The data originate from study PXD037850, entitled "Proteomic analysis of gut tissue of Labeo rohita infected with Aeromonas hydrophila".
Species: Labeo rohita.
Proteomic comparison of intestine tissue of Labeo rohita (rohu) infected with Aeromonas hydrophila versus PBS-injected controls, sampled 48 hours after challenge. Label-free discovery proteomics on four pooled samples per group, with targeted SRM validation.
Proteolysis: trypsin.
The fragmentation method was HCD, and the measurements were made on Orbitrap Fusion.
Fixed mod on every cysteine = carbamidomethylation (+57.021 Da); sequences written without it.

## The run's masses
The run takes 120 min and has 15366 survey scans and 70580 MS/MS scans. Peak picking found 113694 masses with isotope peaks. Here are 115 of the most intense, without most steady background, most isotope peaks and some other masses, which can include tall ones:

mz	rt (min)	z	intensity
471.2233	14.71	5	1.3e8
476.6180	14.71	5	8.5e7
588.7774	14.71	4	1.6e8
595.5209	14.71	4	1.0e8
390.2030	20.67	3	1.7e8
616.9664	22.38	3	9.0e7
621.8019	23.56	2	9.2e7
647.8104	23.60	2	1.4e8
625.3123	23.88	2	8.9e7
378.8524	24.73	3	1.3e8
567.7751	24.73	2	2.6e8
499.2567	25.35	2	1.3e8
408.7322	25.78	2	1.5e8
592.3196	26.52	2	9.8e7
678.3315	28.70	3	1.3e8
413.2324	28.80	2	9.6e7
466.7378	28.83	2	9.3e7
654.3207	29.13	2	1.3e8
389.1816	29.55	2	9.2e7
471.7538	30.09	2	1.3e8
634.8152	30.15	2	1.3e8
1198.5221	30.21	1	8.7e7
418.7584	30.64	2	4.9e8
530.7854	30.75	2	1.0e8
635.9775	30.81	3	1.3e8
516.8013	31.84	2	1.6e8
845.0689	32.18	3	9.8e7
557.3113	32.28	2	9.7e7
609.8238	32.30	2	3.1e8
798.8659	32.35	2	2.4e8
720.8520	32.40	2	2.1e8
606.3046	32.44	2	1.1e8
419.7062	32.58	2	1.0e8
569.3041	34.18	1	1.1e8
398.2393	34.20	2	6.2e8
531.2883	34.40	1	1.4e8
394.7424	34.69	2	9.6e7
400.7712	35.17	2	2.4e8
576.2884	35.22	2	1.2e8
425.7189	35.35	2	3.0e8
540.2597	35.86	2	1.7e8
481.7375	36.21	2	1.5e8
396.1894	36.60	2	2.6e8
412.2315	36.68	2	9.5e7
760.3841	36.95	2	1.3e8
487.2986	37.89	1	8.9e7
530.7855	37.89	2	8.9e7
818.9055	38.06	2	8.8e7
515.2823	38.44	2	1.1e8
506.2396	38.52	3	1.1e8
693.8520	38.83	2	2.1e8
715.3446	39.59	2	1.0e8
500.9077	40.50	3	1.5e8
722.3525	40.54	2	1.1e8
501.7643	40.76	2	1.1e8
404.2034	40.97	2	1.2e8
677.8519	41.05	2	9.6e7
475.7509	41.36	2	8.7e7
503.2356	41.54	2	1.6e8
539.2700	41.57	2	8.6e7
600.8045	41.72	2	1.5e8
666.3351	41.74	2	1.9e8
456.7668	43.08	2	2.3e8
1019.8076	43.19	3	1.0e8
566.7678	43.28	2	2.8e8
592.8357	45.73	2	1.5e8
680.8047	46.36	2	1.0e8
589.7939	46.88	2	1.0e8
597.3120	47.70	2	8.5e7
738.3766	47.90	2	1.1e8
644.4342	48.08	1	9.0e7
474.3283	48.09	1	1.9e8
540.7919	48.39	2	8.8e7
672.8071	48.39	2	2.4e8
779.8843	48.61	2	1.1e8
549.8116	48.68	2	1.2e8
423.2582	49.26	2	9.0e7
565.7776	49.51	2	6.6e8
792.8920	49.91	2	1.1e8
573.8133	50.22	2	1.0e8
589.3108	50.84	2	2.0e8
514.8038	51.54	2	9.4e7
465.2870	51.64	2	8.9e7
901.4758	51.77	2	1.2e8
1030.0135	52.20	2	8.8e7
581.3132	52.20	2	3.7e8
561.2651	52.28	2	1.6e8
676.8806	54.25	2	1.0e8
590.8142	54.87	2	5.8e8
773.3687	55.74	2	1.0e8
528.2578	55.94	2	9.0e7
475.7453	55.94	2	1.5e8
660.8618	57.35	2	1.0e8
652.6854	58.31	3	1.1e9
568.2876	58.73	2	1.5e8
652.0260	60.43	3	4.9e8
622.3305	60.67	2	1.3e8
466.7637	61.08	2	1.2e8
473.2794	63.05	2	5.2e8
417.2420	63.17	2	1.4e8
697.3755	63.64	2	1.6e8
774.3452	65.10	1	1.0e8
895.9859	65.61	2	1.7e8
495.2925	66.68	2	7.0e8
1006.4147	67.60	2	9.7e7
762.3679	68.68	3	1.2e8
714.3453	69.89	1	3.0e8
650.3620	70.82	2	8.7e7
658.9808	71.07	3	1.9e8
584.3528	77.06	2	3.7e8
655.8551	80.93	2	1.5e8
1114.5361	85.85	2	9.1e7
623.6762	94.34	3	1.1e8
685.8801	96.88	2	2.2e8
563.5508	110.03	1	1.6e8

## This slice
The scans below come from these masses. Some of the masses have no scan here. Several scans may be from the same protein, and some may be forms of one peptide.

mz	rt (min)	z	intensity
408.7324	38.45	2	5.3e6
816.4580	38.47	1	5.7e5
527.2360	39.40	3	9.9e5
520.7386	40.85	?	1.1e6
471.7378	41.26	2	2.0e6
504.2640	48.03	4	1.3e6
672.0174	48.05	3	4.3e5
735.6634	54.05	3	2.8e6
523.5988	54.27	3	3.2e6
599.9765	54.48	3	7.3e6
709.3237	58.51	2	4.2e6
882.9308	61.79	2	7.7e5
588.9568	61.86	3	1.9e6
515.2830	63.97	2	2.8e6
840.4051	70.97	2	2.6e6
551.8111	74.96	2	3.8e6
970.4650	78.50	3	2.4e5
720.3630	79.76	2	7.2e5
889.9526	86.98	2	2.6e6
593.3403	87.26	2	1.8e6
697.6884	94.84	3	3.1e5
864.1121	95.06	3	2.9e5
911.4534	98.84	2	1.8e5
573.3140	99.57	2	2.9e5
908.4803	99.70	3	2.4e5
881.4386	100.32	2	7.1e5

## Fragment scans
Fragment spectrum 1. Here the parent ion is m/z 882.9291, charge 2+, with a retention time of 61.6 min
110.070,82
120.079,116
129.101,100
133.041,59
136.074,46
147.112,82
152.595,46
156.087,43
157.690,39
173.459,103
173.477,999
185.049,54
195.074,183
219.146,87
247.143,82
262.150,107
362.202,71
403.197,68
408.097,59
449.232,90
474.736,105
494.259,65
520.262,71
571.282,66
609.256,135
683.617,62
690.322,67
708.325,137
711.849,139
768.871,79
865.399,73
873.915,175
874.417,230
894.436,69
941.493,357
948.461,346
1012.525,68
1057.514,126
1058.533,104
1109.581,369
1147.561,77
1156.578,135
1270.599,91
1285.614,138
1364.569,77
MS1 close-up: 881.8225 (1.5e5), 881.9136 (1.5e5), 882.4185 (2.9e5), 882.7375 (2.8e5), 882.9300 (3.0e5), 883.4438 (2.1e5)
Putative peptide: EVNHEVYNFLASSGAK
Match confidence: 90%
Protein: Aconitate hydratase, mitochondrial (H4Q32_016597, A0ABQ8M6J0)
Ion assignments:
mz,ion
110.070,imm H
120.079,imm F
129.101,y1-H2O
136.074,imm Y
147.112,y1
362.202,y4
449.232,y5
520.262,y10-H2O²⁺
609.256,b5
690.322,b6-H2O
708.325,b6
711.849,y13²⁺
768.871,y14²⁺
873.915,parent-H2O²⁺
874.417,parent-NH3²⁺
1057.514,y10
1156.578,y11

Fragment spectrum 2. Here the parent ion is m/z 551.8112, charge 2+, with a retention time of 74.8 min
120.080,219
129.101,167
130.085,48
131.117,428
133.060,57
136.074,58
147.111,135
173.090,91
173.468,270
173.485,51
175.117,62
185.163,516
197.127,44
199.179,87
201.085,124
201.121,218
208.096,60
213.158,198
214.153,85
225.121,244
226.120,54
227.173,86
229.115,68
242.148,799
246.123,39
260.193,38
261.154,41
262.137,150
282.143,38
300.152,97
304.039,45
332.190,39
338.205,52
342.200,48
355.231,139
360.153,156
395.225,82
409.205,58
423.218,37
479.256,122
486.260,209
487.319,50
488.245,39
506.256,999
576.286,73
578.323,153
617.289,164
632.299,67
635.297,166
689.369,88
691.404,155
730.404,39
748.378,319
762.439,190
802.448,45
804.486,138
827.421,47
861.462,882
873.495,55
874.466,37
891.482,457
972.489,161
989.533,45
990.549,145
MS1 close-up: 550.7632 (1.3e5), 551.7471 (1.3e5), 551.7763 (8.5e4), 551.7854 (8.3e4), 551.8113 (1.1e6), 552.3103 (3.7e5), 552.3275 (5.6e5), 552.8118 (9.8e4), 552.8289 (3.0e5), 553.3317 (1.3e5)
Putative peptide: LQLLEPFDK
Match confidence: 99%
Protein: Aconitate hydratase, mitochondrial (H4Q32_016597, A0ABQ8M6J0)
Ion assignments:
mz,ion
120.080,imm F
129.101,y1-H2O
130.085,y1-NH3
147.111,y1
199.179,internal LL-CO
214.153,a2
225.121,b2-NH3
227.173,internal LL
242.148,b2
262.137,y2
338.205,b3-NH3
355.231,b3
360.153,internal PFD
409.205,y3
486.260,y8-H2O²⁺
488.245,y4-H2O
506.256,y4
617.289,y5-H2O
635.297,y5
748.378,y6
861.462,y7
972.489,y8-NH3

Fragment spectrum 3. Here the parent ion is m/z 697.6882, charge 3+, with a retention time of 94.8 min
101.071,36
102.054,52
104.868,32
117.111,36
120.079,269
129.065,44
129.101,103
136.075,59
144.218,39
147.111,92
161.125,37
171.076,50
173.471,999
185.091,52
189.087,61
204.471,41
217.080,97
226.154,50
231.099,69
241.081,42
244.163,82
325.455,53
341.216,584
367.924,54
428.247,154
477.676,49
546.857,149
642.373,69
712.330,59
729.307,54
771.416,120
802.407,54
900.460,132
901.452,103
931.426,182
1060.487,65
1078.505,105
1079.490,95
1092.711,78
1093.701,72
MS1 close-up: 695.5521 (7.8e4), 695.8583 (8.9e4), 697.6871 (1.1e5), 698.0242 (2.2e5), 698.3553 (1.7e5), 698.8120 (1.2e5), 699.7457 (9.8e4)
Putative peptide: TDTNKIEEFLEETLSPPK
Match confidence: 99%
Protein: Chloride intracellular channel protein (ROHU_027148, A0A498MCJ8)
Ion assignments:
mz,ion
102.054,imm E
120.079,imm F
129.101,y1-H2O
147.111,y1
185.091,internal SP
189.087,a2
217.080,b2
226.154,y2-H2O
244.163,y2
341.216,y3
428.247,y4
642.373,y6
771.416,y7
900.460,y8
931.426,b8
1060.487,b9-H2O
1078.505,b9

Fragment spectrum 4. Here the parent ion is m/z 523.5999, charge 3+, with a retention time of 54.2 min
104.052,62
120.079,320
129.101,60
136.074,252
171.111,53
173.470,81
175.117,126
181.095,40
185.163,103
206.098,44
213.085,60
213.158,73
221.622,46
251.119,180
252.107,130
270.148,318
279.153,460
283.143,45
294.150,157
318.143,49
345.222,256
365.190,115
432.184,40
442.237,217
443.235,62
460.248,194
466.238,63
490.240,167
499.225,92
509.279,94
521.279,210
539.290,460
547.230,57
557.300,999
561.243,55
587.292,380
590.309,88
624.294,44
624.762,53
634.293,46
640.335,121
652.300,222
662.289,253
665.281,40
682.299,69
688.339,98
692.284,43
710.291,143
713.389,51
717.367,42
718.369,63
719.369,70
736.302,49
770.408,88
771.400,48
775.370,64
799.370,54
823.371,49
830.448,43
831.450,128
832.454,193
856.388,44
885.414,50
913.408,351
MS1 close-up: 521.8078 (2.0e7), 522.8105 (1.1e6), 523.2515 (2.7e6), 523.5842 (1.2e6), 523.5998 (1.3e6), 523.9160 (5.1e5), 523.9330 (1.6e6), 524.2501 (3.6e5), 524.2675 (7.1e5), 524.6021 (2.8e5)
Putative peptide: NHLTGEFGGVPDVAR
Match confidence: 99%
Protein: Aconitate hydratase, mitochondrial (H4Q32_016597, A0ABQ8M6J0)
Ion assignments:
mz,ion
120.079,imm F
171.111,internal VA
175.117,y1
213.085,internal PD
221.622,y4-H2O²⁺
252.107,b2
270.148,y5-H2O²⁺
279.153,y5²⁺
318.143,b6-NH3²⁺
345.222,y3
365.190,b3
442.237,y4-H2O
460.248,y4
466.238,b4
539.290,y5-H2O
557.300,y5
634.293,b6-H2O
652.300,b6
713.389,y7
770.408,y8
799.370,b7
856.388,b8
885.414,a9
913.408,b9

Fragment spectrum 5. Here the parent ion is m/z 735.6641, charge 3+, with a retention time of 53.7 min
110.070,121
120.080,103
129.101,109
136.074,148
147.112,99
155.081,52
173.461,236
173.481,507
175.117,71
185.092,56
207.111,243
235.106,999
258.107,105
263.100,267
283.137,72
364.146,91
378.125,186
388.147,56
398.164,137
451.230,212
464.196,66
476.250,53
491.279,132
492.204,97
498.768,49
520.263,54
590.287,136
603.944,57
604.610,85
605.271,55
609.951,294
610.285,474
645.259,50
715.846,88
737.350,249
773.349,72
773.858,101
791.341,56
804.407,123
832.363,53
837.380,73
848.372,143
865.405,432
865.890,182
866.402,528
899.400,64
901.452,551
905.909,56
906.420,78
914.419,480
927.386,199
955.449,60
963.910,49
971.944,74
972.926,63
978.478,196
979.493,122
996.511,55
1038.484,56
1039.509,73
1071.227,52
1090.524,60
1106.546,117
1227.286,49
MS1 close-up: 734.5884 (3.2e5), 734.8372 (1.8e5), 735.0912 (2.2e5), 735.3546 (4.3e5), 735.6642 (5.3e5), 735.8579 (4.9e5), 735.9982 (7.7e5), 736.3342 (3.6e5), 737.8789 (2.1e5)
Putative peptide: DFDPGQDTYQHPPTDGSSLK
Match confidence: 99%
Protein: Aconitate hydratase, mitochondrial (H4Q32_016597, A0ABQ8M6J0)
Ion assignments:
mz,ion
110.070,imm H
120.080,imm F
129.101,y1-H2O
136.074,imm Y
147.112,y1
155.081,internal PG
235.106,a2
263.100,b2
283.137,internal PGQ
378.125,b3
398.164,internal DPGQ
451.230,y9²⁺
491.279,y5
609.951,y17³⁺
610.285,y17³⁺ iso1
715.846,y13²⁺
773.349,y14²⁺
773.858,y14²⁺ iso1
804.407,y8
837.380,y15²⁺
865.890,y16²⁺
901.452,y9
905.909,y17-NH3²⁺
914.419,y17²⁺
971.944,y18²⁺

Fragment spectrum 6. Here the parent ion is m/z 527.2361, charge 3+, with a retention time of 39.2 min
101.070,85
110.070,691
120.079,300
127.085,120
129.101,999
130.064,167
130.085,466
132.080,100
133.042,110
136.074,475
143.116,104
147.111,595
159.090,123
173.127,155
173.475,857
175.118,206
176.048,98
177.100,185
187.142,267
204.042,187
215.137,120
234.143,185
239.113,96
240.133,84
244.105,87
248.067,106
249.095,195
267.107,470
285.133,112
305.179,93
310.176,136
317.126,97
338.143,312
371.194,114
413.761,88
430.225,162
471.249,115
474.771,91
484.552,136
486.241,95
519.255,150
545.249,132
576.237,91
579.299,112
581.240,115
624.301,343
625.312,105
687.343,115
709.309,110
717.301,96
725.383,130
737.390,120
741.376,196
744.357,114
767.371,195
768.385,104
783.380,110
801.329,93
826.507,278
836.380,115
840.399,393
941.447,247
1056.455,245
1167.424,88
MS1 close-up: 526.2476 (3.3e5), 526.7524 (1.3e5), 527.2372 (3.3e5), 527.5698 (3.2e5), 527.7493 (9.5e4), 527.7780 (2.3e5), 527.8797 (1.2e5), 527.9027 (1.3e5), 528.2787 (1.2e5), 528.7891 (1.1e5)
Putative peptide: [+42.0106]-SHAWGYGPHDGPEK
Match confidence: 99%
Protein: Carbonic anhydrase (H4Q32_004144, A0ABQ8MXP8)
Ion assignments:
mz,ion
110.070,imm H
129.101,y1-H2O
130.085,y1-NH3
136.074,imm Y
147.111,y1
159.090,imm W
239.113,a2
249.095,b2-H2O
267.107,b2
338.143,b3
430.225,y4
545.249,y5
581.240,b5
801.329,b7
836.380,y8
1056.455,y10

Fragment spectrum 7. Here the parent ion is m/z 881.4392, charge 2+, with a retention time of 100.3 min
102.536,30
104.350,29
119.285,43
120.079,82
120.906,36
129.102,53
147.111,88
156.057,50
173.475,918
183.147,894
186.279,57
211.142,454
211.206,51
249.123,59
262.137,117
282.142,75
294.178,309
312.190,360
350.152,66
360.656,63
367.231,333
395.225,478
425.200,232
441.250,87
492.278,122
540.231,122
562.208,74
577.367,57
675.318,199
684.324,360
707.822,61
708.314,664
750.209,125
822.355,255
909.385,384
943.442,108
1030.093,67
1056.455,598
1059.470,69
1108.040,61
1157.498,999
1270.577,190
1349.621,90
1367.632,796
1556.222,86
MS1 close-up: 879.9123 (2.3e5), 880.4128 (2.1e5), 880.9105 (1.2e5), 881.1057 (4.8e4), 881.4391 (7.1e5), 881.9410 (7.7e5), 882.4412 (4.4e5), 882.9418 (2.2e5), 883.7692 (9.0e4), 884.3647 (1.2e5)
Putative peptide: [-17.0265]-QGLLPLTFSNPADYDK
Match confidence: 99%
Protein: Aconitate hydratase, mitochondrial (H4Q32_016597, A0ABQ8M6J0)
Ion assignments:
mz,ion
120.079,imm F
129.102,y1-H2O
147.111,y1
183.147,internal LP-CO
211.142,internal LP
249.123,internal TF
262.137,y2
282.142,b3
294.178,internal PLT-H2O
312.190,internal PLT
367.231,a4
395.225,b4
425.200,y3
492.278,b5
540.231,y4
562.208,internal PADYD
675.318,y12-H2O²⁺
684.324,y12²⁺
708.314,y6
822.355,y7
909.385,y8
1056.455,y9
1157.498,y10
1270.577,y11
1349.621,y12-H2O
1367.632,y12

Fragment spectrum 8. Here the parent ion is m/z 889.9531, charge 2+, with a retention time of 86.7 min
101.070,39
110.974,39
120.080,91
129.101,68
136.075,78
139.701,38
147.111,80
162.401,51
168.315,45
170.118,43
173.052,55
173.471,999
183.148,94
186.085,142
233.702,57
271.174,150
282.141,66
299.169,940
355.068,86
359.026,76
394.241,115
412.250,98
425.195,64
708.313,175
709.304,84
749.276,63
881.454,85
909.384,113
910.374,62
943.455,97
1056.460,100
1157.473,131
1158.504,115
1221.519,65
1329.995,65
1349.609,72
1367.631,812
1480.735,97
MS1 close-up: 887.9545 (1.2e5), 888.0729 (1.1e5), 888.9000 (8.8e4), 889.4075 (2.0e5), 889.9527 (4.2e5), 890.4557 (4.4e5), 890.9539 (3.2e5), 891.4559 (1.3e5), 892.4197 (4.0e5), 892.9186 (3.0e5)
Relative to scan 7, the neutral mass is about 17.03 Da heavier. Recurring here: that scan's y1, y3, y6, y8, y9 and y12. Shifted by that mass: scan 7's b3 to 299.169, b4 to 412.250.
Putative peptide: QGLLPLTFSNPADYDK
Match confidence: 99%
Protein: Aconitate hydratase, mitochondrial (H4Q32_016597, A0ABQ8M6J0)
Ion assignments:
mz,ion
101.070,a1
120.080,imm F
129.101,y1-H2O
136.075,imm Y
147.111,y1
186.085,b2
271.174,a3
282.141,b3-NH3
299.169,b3
394.241,b4-H2O
412.250,b4
425.195,y3
708.313,y6
909.384,y8
1056.460,y9
1349.609,y12-H2O
1367.631,y12
1480.735,y13

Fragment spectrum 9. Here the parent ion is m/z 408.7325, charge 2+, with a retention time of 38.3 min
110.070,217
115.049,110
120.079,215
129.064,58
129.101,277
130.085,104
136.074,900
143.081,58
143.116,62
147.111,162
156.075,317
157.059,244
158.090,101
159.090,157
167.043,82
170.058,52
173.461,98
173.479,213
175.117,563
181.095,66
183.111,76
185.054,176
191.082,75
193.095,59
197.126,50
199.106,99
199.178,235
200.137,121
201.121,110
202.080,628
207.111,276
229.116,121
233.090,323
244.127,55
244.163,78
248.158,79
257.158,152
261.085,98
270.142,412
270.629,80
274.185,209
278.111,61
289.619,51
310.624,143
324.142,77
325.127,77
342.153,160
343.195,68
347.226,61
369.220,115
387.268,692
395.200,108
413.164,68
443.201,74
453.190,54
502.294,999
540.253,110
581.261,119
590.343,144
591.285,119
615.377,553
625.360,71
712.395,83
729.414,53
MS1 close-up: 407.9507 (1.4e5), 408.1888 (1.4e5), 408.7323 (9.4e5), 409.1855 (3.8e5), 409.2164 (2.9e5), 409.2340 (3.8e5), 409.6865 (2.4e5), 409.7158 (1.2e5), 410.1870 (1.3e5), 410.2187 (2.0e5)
Putative peptide: SNIDIVR
Match confidence: 99%
Protein: Aconitate hydratase, mitochondrial (H4Q32_016597, A0ABQ8M6J0)
Ion assignments:
mz,ion
158.090,y1-NH3
175.117,y1
185.054,b2-NH3
202.080,b2
257.158,y2-NH3
274.185,y2
387.268,y3
413.164,b4-NH3
502.294,y4
615.377,y5
712.395,y6-NH3
729.414,y6

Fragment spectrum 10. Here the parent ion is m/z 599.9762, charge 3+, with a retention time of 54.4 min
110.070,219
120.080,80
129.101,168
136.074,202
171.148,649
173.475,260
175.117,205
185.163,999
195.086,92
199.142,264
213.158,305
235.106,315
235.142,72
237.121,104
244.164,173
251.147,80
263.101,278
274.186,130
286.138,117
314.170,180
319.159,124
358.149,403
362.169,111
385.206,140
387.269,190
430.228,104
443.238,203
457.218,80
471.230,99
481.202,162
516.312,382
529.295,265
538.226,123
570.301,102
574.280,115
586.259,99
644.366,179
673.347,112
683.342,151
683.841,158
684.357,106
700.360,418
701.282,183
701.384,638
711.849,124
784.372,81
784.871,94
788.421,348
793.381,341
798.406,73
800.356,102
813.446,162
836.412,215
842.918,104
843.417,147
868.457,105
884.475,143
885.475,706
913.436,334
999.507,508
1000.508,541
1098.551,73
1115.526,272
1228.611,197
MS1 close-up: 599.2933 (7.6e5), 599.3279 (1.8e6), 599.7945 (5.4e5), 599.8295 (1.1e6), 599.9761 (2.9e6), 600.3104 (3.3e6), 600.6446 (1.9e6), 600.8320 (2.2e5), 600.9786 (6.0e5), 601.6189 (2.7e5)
Putative peptide: IVYGHLDDPSGQEIVR
Match confidence: 99%
Protein: Aconitate hydratase, mitochondrial (H4Q32_016597, A0ABQ8M6J0)
Ion assignments:
mz,ion
110.070,imm H
136.074,imm Y
175.117,y1
185.163,a2
195.086,internal GH
213.158,b2
251.147,internal HL
274.186,y2
314.170,y5-NH3²⁺
358.149,internal YGH
387.269,y3
443.238,y8²⁺
457.218,b8²⁺
471.230,internal YGHL
481.202,internal HLDD
516.312,y4
570.301,b5
644.366,y5
683.342,y12²⁺
683.841,y12²⁺ iso1
684.357,y6-NH3
701.384,y6
711.849,y13²⁺
784.372,y14-H2O²⁺
784.871,y14-NH3²⁺
788.421,y7
793.381,y14²⁺
798.406,b7
842.918,y15²⁺
843.417,y15²⁺ iso1
868.457,y8-NH3
885.475,y8
913.436,b8
1000.508,y9
1115.526,y10
1228.611,y11

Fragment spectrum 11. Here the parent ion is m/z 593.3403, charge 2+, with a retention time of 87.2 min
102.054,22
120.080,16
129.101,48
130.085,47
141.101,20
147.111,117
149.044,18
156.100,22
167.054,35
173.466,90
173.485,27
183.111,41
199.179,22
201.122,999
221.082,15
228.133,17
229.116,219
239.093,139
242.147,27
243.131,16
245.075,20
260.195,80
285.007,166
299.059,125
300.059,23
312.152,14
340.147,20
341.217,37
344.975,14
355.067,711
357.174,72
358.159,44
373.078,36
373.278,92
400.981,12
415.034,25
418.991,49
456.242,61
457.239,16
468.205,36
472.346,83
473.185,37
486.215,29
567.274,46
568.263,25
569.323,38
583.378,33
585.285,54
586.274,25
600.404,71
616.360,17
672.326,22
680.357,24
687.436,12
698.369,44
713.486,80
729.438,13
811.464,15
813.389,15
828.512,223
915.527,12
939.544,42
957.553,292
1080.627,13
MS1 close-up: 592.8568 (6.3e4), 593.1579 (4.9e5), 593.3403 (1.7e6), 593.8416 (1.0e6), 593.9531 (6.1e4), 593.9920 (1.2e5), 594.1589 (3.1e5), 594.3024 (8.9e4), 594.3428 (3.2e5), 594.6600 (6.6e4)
Putative peptide: DLEDLQVLIK
Match confidence: 99%
Protein: Aconitate hydratase, mitochondrial (H4Q32_016597, A0ABQ8M6J0)
Ion assignments:
mz,ion
102.054,imm E
129.101,y1-H2O
130.085,y1-NH3
147.111,y1
201.122,a2
228.133,internal QV
229.116,b2
242.147,internal LQ
243.131,internal LE
245.075,internal ED
260.195,y2
340.147,b3-H2O
341.217,internal LQV
357.174,internal DLQ
358.159,b3
373.278,y3
456.242,internal DLQV
472.346,y4
473.185,b4
486.215,internal EDLQ
568.263,b5-H2O
583.378,y5-NH3
600.404,y5
713.486,y6
813.389,b7
828.512,y7
939.544,y8-H2O
957.553,y8

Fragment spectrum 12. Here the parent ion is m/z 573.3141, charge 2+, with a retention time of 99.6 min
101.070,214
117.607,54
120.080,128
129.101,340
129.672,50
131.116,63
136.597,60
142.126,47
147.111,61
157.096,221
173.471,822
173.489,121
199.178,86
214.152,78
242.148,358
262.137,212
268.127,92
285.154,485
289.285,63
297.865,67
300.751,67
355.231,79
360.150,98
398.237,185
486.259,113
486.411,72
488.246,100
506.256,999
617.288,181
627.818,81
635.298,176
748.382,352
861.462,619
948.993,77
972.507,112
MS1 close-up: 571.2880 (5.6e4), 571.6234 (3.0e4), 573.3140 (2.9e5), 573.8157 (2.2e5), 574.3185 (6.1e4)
Against scan 2, this peptide measures about 43.01 Da heavier. Shared peaks include that scan's y1, y2, y4, y5, y6 and y7. Moved by the same mass: scan 2's b2 to 285.154, b3 to 398.237.
Putative peptide: [+43.0058]-LQLLEPFDK
Match confidence: 90%
Protein: Aconitate hydratase, mitochondrial (H4Q32_016597, A0ABQ8M6J0)
Ion assignments:
mz,ion
101.070,imm Q
120.080,imm F
129.101,a1
147.111,y1
157.096,b1
214.152,internal QL-CO
242.148,internal QL
262.137,y2
268.127,b2-NH3
285.154,b2
355.231,internal QLL
360.150,internal PFD
398.237,b3
486.259,y8-H2O²⁺
488.246,y4-H2O
506.256,y4
617.288,y5-H2O
635.298,y5
748.382,y6
861.462,y7

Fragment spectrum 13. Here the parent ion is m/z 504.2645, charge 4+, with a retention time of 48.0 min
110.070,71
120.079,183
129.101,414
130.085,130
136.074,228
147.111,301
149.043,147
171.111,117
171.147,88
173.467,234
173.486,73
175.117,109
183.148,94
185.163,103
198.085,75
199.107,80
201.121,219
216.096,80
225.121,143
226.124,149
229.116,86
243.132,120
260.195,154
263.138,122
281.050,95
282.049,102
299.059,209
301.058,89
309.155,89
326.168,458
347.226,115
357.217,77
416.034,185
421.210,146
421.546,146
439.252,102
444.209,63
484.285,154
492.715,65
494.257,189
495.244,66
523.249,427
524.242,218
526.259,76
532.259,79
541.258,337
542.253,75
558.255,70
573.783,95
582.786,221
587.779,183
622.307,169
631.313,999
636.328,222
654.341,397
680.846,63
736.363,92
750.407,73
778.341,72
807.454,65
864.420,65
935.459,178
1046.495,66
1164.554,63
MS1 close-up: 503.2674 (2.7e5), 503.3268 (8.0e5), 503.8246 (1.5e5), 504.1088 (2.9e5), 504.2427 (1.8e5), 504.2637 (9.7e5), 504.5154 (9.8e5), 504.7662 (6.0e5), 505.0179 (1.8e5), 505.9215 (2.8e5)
Putative peptide: QSPIDIVPTQAQHDHSLK
Match confidence: 99%
Protein: Carbonic anhydrase (H4Q32_004144, A0ABQ8MXP8)
Ion assignments:
mz,ion
110.070,imm H
129.101,y1-H2O
130.085,y1-NH3
147.111,y1
171.111,internal PT-CO
198.085,b2-H2O
199.107,internal PT
201.121,internal SL
216.096,b2
229.116,internal ID
260.195,y2
326.168,internal PID
347.226,y3
421.210,y11³⁺
421.546,y11³⁺ iso1
439.252,internal PIDI
484.285,y4
523.249,b5-H2O
526.259,internal PTQAQ
532.259,y9²⁺
541.258,b5
573.783,y10-H2O²⁺
582.786,y10²⁺
622.307,y11-H2O²⁺
631.313,y11²⁺
636.328,b6-H2O
654.341,b6
680.846,y12²⁺
736.363,y6
864.420,y7
935.459,y8
1046.495,y9-NH3
1164.554,y10

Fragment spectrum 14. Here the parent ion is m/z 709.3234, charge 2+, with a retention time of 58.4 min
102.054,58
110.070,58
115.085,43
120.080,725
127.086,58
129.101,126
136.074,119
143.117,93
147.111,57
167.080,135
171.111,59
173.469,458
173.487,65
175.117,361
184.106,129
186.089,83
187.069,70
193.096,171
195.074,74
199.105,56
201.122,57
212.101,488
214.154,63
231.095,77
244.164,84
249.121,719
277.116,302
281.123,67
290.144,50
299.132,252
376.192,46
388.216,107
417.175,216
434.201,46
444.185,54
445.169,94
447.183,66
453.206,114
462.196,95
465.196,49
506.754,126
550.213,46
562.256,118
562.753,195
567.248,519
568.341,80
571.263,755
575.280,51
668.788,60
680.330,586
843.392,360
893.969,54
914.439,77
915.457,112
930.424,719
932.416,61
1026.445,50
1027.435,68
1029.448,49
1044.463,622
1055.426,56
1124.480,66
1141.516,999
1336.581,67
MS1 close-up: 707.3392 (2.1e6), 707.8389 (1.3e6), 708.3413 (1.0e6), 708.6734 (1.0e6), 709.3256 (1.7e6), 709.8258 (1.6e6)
Putative peptide: FEPNSYINYDR
Match confidence: 99%
Protein: Aconitate hydratase, mitochondrial (H4Q32_016597, A0ABQ8M6J0)
Ion assignments:
mz,ion
102.054,imm E
120.080,imm F
136.074,imm Y
175.117,y1
184.106,internal PN-CO
212.101,internal PN
249.121,a2
277.116,b2
281.123,internal PNS-H2O
290.144,y2
299.132,internal PNS
453.206,y3
462.196,internal PNSY
562.256,y9-H2O²⁺
562.753,y9-NH3²⁺
567.248,y4
571.263,y9²⁺
575.280,internal PNSYI
680.330,y5
843.392,y6
930.424,y7
1027.435,y8-NH3
1044.463,y8
1141.516,y9

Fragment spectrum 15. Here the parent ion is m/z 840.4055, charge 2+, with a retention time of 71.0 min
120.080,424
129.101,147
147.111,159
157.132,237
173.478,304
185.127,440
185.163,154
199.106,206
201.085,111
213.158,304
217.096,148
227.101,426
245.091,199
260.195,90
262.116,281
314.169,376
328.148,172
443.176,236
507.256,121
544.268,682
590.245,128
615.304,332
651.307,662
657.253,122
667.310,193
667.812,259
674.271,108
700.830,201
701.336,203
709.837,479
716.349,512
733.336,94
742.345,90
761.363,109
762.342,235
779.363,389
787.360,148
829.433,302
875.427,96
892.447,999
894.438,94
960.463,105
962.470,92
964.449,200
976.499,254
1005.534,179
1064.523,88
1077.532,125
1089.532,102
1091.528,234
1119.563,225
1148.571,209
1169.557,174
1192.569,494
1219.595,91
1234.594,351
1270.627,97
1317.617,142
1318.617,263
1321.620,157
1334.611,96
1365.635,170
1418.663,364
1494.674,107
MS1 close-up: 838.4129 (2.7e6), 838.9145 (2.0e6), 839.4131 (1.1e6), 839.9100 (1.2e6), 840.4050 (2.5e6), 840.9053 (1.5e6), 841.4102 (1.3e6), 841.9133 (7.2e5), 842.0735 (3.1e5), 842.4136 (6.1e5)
Putative peptide: FNPETDFLTAPNGEK
Match confidence: 90%
Protein: Aconitate hydratase, mitochondrial (H4Q32_016597, A0ABQ8M6J0)
Ion assignments:
mz,ion
120.080,imm F
129.101,y1-H2O
147.111,y1
245.091,b2-NH3
262.116,b2
328.148,internal PET
443.176,internal PETD
544.268,y5
615.304,y6
700.830,y13-H2O²⁺
701.336,y13-H2O²⁺ iso1
709.837,y13²⁺
716.349,y7
829.433,y8
976.499,y9
1091.528,y10
1192.569,y11
1321.620,y12
1418.663,y13
Another precursor seems to contribute: IAEMDNILQGSCSLK (2+), giving b2 185.127, y2 260.195, b3 314.169, y4 507.256, y6 651.307, b6 674.271, y7 779.363, b7 787.360, y8 892.447, y9 1005.534, y11 1234.594, y12 1365.635, y13 1494.674

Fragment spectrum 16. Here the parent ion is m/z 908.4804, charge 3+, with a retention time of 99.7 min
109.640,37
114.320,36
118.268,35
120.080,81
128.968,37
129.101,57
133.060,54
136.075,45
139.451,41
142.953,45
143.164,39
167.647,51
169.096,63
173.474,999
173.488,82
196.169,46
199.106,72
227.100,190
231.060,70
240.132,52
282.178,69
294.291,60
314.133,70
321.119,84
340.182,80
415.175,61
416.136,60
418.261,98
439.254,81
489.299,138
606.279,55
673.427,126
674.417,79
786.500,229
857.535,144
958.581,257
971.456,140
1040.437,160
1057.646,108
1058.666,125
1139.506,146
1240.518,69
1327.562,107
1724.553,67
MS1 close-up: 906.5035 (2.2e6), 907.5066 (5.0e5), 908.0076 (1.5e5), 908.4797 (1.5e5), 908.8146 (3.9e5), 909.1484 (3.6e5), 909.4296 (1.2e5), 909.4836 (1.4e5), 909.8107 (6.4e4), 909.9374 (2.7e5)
Putative peptide: N[+0.9840]DANPATHAFVTSPEIVTALAIAGTLK
Match confidence: 80%
Other contenders: NDAN[+0.9840]PATHAFVTSPEIVTALAIAGTLK (confidence 5%)
Positional isomers that this scan does not fully resolve.
Protein: Aconitate hydratase, mitochondrial (H4Q32_016597, A0ABQ8M6J0)
Ion assignments (first sequence):
mz,ion
120.080,imm F
129.101,y1-H2O
231.060,b2
314.133,internal SPE
340.182,internal PEI
415.175,internal TSPE
416.136,b4
418.261,y4
439.254,internal PEIV
489.299,y5
673.427,y7
786.500,y8
857.535,y9
958.581,y10
1040.437,b10
1057.646,y11
1139.506,b11
1327.562,b13

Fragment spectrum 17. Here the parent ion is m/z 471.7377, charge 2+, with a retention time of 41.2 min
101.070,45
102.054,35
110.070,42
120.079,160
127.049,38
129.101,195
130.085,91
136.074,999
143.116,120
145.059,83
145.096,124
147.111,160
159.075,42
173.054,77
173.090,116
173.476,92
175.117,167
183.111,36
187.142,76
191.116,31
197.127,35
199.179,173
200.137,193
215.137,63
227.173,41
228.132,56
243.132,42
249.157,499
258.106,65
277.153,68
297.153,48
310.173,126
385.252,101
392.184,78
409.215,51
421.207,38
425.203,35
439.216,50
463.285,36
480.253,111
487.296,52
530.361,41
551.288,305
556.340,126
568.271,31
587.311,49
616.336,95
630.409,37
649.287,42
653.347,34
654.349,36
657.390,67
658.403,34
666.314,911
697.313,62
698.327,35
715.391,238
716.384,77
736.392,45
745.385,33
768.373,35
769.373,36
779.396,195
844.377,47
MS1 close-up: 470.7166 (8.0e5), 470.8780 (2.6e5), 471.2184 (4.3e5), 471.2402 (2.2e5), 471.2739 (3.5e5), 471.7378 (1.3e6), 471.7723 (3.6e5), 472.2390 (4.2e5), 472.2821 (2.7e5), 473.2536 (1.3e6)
Putative peptide: YLDAAYAR
Match confidence: 99%
Protein: Chloride intracellular channel protein (ROHU_027148, A0A498MCJ8)
Ion assignments:
mz,ion
136.074,imm Y
175.117,y1
249.157,a2
258.106,internal DAA
277.153,b2
409.215,y3
480.253,y4
551.288,y5
649.287,y6-NH3
666.314,y6
697.313,b6
779.396,y7

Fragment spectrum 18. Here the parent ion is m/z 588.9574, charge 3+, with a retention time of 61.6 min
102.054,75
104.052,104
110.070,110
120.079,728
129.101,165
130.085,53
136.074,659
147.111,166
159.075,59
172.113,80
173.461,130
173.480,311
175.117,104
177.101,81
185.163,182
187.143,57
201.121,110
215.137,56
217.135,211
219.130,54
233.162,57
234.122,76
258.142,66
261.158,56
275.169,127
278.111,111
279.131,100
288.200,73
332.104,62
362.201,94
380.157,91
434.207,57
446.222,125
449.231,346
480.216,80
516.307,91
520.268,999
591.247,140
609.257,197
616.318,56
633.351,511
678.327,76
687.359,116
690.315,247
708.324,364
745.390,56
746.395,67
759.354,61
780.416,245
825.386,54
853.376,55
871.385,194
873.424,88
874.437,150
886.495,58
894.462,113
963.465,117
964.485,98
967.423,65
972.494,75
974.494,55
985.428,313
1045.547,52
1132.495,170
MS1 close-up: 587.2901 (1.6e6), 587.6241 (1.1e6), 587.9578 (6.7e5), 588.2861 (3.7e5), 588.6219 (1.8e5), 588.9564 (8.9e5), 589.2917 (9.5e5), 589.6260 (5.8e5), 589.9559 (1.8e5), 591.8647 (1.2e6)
Same neutral mass as scan 1, at another charge and at about the same time. Recurring here: that scan's b5, b6, y1, y4 and y5.
Putative peptide: EVNHEVYNFLASSGAK
Match confidence: 99%
Protein: Aconitate hydratase, mitochondrial (H4Q32_016597, A0ABQ8M6J0)
Ion assignments:
mz,ion
102.054,a1
110.070,imm H
120.079,imm F
129.101,y1-H2O
130.085,y1-NH3
136.074,imm Y
147.111,y1
159.075,internal AS
201.121,a2
233.162,internal FL-CO
258.142,y3-NH3
261.158,internal FL
275.169,y3
278.111,internal YN
362.201,y4
449.231,y5
480.216,b4
520.268,y6
591.247,b5-H2O
609.257,b5
616.318,y7-NH3
633.351,y7
690.315,b6-H2O
708.324,b6
780.416,y8
853.376,b7-H2O
871.385,b7
894.462,y9
967.423,b8-H2O
985.428,b8
1132.495,b9

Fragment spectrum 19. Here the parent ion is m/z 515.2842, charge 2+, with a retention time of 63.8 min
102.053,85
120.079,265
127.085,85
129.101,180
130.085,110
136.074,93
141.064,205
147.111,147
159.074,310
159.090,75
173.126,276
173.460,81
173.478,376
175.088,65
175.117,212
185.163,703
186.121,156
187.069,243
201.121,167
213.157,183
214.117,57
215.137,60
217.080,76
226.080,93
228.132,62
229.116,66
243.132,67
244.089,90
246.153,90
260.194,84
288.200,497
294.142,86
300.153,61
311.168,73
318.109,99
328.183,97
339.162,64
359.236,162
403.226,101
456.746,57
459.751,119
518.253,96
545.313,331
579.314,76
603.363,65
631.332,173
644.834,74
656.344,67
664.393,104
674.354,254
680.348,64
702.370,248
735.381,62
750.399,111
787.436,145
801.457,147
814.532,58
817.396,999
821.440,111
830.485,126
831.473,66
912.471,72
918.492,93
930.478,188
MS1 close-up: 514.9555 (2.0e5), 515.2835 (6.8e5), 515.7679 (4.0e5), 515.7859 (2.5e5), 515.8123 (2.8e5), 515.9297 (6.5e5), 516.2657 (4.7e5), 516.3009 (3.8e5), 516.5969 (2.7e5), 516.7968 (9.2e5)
Putative peptide: VLDALDDIR
Match confidence: 99%
Protein: Carbonic anhydrase (H4Q32_004144, A0ABQ8MXP8)
Ion assignments:
mz,ion
175.117,y1
185.163,a2
213.157,b2
288.200,y2
300.153,internal LDA
328.183,b3
403.226,y3
518.253,y4
631.332,y5
702.370,y6
817.396,y7
912.471,y8-H2O
930.478,y8

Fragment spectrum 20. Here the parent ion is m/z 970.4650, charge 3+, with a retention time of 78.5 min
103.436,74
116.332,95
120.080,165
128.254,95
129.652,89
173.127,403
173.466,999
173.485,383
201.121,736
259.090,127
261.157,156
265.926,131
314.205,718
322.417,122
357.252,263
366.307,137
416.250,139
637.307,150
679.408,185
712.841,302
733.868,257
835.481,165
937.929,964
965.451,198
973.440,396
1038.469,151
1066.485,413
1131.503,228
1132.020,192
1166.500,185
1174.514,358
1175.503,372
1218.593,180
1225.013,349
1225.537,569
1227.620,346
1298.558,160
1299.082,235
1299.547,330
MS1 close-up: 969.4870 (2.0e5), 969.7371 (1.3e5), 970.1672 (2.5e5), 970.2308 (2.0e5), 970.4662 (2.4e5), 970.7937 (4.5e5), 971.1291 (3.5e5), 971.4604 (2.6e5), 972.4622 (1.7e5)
Putative peptide: SLLFTSEGEAPCCMVDNYRPPQPLK
Match confidence: 90%
Protein: Carbonic anhydrase (H4Q32_004144, A0ABQ8MXP8)
Ion assignments:
mz,ion
120.080,imm F
173.127,a2
201.121,b2
314.205,b3
357.252,y3
679.408,y6
937.929,y15²⁺
973.440,y16²⁺
1066.485,y18²⁺
1174.514,y20²⁺
1227.620,y10
1298.558,y22²⁺

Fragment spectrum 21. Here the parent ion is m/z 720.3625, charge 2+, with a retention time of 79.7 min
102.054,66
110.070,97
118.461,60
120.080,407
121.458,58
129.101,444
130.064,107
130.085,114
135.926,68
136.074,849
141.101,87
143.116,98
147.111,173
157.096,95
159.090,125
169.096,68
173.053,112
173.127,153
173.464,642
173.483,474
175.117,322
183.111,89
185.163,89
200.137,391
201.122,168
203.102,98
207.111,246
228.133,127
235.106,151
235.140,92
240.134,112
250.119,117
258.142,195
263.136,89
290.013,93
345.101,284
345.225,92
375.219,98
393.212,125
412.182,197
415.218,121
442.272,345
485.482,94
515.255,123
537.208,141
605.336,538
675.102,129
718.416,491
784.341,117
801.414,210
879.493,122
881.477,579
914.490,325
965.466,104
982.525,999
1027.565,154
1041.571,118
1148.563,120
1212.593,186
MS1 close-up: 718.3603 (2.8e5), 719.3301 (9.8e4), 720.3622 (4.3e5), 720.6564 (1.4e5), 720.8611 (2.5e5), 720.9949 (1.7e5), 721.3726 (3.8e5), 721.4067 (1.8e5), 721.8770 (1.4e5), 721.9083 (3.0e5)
Putative peptide: DGDGLTYIYPGIR
Match confidence: 99%
Protein: D-aspartate oxidase (H4Q32_010751, A0ABQ8LTZ8)
Ion assignments:
mz,ion
136.074,imm Y
173.053,b2
175.117,y1
345.101,b4
345.225,y3
442.272,y4
605.336,y5
718.416,y6
881.477,y7
982.525,y8

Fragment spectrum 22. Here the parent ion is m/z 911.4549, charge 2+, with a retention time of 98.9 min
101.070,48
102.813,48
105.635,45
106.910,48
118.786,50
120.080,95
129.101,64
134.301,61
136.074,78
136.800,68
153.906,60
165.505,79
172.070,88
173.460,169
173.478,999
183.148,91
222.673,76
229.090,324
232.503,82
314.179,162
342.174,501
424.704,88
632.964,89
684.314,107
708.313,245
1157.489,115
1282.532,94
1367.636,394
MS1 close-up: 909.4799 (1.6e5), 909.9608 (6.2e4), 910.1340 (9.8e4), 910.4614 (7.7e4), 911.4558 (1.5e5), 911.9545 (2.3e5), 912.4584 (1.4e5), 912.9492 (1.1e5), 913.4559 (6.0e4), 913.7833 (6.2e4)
Putative peptide: [+43.0058]-QGLLPLTFSNPADYDK
Match confidence: 40%
Protein: Aconitate hydratase, mitochondrial (H4Q32_016597, A0ABQ8M6J0), if the peptide is right
Ion assignments:
mz,ion
101.070,imm Q
120.080,imm F
129.101,y1-H2O
136.074,imm Y
172.070,b1
229.090,b2
314.179,a3
342.174,b3
684.314,y12²⁺
708.313,y6
1157.489,y10
1367.636,y12

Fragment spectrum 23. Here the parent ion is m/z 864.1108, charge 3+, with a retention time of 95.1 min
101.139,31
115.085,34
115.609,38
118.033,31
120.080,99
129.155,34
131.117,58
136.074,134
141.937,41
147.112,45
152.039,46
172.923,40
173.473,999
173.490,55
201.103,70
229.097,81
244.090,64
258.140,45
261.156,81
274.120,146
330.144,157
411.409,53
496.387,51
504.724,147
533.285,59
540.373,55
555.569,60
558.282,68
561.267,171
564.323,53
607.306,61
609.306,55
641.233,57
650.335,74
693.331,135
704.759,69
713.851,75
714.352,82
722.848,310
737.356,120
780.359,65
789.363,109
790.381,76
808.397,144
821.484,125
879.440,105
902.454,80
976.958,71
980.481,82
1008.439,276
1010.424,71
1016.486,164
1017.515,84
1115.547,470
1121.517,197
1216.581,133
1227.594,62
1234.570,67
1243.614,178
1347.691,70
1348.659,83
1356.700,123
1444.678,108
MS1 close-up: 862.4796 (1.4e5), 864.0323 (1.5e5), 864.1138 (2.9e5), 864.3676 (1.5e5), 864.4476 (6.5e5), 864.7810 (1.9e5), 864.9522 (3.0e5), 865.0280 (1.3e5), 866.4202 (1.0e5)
Putative peptide: [+43.0058]-GHLDNISNNLLIGAVNIENDAVNK
Match confidence: 80%
Protein: Aconitate hydratase, mitochondrial (H4Q32_016597, A0ABQ8M6J0), if the peptide is right
Ion assignments:
mz,ion
147.112,y1
261.156,y2
504.724,b9²⁺
558.282,y10²⁺
561.267,b10²⁺
609.306,b11-NH3²⁺
693.331,b6
780.359,b7
789.363,y7
902.454,y8
1008.439,b9
1016.486,y9
1115.547,y10
1121.517,b10
1216.581,b11-H2O
1243.614,y12
1347.691,b12
1356.700,y13

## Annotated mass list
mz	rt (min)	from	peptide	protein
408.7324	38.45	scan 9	SNIDIVR	Aconitate hydratase, mitochondrial (A0ABQ8M6J0)
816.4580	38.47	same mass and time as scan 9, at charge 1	SNIDIVR	Aconitate hydratase, mitochondrial (A0ABQ8M6J0)
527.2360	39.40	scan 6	[+42.0106]-SHAWGYGPHDGPEK	Carbonic anhydrase (A0ABQ8MXP8)
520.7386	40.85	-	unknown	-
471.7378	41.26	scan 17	YLDAAYAR	Chloride intracellular channel protein (A0A498MCJ8)
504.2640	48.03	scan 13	QSPIDIVPTQAQHDHSLK	Carbonic anhydrase (A0ABQ8MXP8)
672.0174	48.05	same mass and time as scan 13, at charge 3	QSPIDIVPTQAQHDHSLK	Carbonic anhydrase (A0ABQ8MXP8)
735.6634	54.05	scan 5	DFDPGQDTYQHPPTDGSSLK	Aconitate hydratase, mitochondrial (A0ABQ8M6J0)
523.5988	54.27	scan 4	NHLTGEFGGVPDVAR	Aconitate hydratase, mitochondrial (A0ABQ8M6J0)
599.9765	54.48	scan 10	IVYGHLDDPSGQEIVR	Aconitate hydratase, mitochondrial (A0ABQ8M6J0)
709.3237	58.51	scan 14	FEPNSYINYDR	Aconitate hydratase, mitochondrial (A0ABQ8M6J0)
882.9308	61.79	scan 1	EVNHEVYNFLASSGAK	Aconitate hydratase, mitochondrial (A0ABQ8M6J0)
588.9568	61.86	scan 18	EVNHEVYNFLASSGAK	Aconitate hydratase, mitochondrial (A0ABQ8M6J0)
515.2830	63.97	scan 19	VLDALDDIR	Carbonic anhydrase (A0ABQ8MXP8)
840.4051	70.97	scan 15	FNPETDFLTAPNGEK	Aconitate hydratase, mitochondrial (A0ABQ8M6J0)
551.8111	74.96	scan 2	LQLLEPFDK	Aconitate hydratase, mitochondrial (A0ABQ8M6J0)
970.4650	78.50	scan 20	SLLFTSEGEAPCCMVDNYRPPQPLK	Carbonic anhydrase (A0ABQ8MXP8)
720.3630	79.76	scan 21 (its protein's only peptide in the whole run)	DGDGLTYIYPGIR	D-aspartate oxidase (A0ABQ8LTZ8) (rests on one peptide)
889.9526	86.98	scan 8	QGLLPLTFSNPADYDK	Aconitate hydratase, mitochondrial (A0ABQ8M6J0)
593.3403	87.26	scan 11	DLEDLQVLIK	Aconitate hydratase, mitochondrial (A0ABQ8M6J0)
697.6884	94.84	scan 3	TDTNKIEEFLEETLSPPK	Chloride intracellular channel protein (A0A498MCJ8)
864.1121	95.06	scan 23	[+43.0058]-GHLDNISNNLLIGAVNIENDAVNK (uncertain)	Aconitate hydratase, mitochondrial (A0ABQ8M6J0), if the peptide is right
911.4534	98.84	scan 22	[+43.0058]-QGLLPLTFSNPADYDK (only a guess)	Aconitate hydratase, mitochondrial (A0ABQ8M6J0), if the peptide is right
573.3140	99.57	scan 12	[+43.0058]-LQLLEPFDK	Aconitate hydratase, mitochondrial (A0ABQ8M6J0)
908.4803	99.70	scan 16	N[+0.9840]DANPATHAFVTSPEIVTALAIAGTLK (site uncertain)	Aconitate hydratase, mitochondrial (A0ABQ8M6J0)
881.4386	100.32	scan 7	[-17.0265]-QGLLPLTFSNPADYDK	Aconitate hydratase, mitochondrial (A0ABQ8M6J0)

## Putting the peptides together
- Scans 1, 2, 4, 5, 7, 8, 9, 10, 11, 12, 14, 15, 16 and 18: 11 peptides of Aconitate hydratase, mitochondrial (H4Q32_016597, A0ABQ8M6J0). These scans cover residues 78-88, 91-97, 110-125, 186-201, 571-612, 627-646, 656-664, 669-678, 725-739 and 793-808 of its 871 residues. Scans 22 and 23 may belong here too.
- Scans 3 and 17: 2 peptides of Chloride intracellular channel protein (ROHU_027148, A0A498MCJ8). These scans cover residues 116-133 and 250-257 of its 282 residues.
- Scans 6, 13, 19 and 20: 4 peptides of Carbonic anhydrase (H4Q32_004144, A0ABQ8MXP8). These scans cover residues 2-15, 28-45, 159-167 and 227-251 of its 260 residues.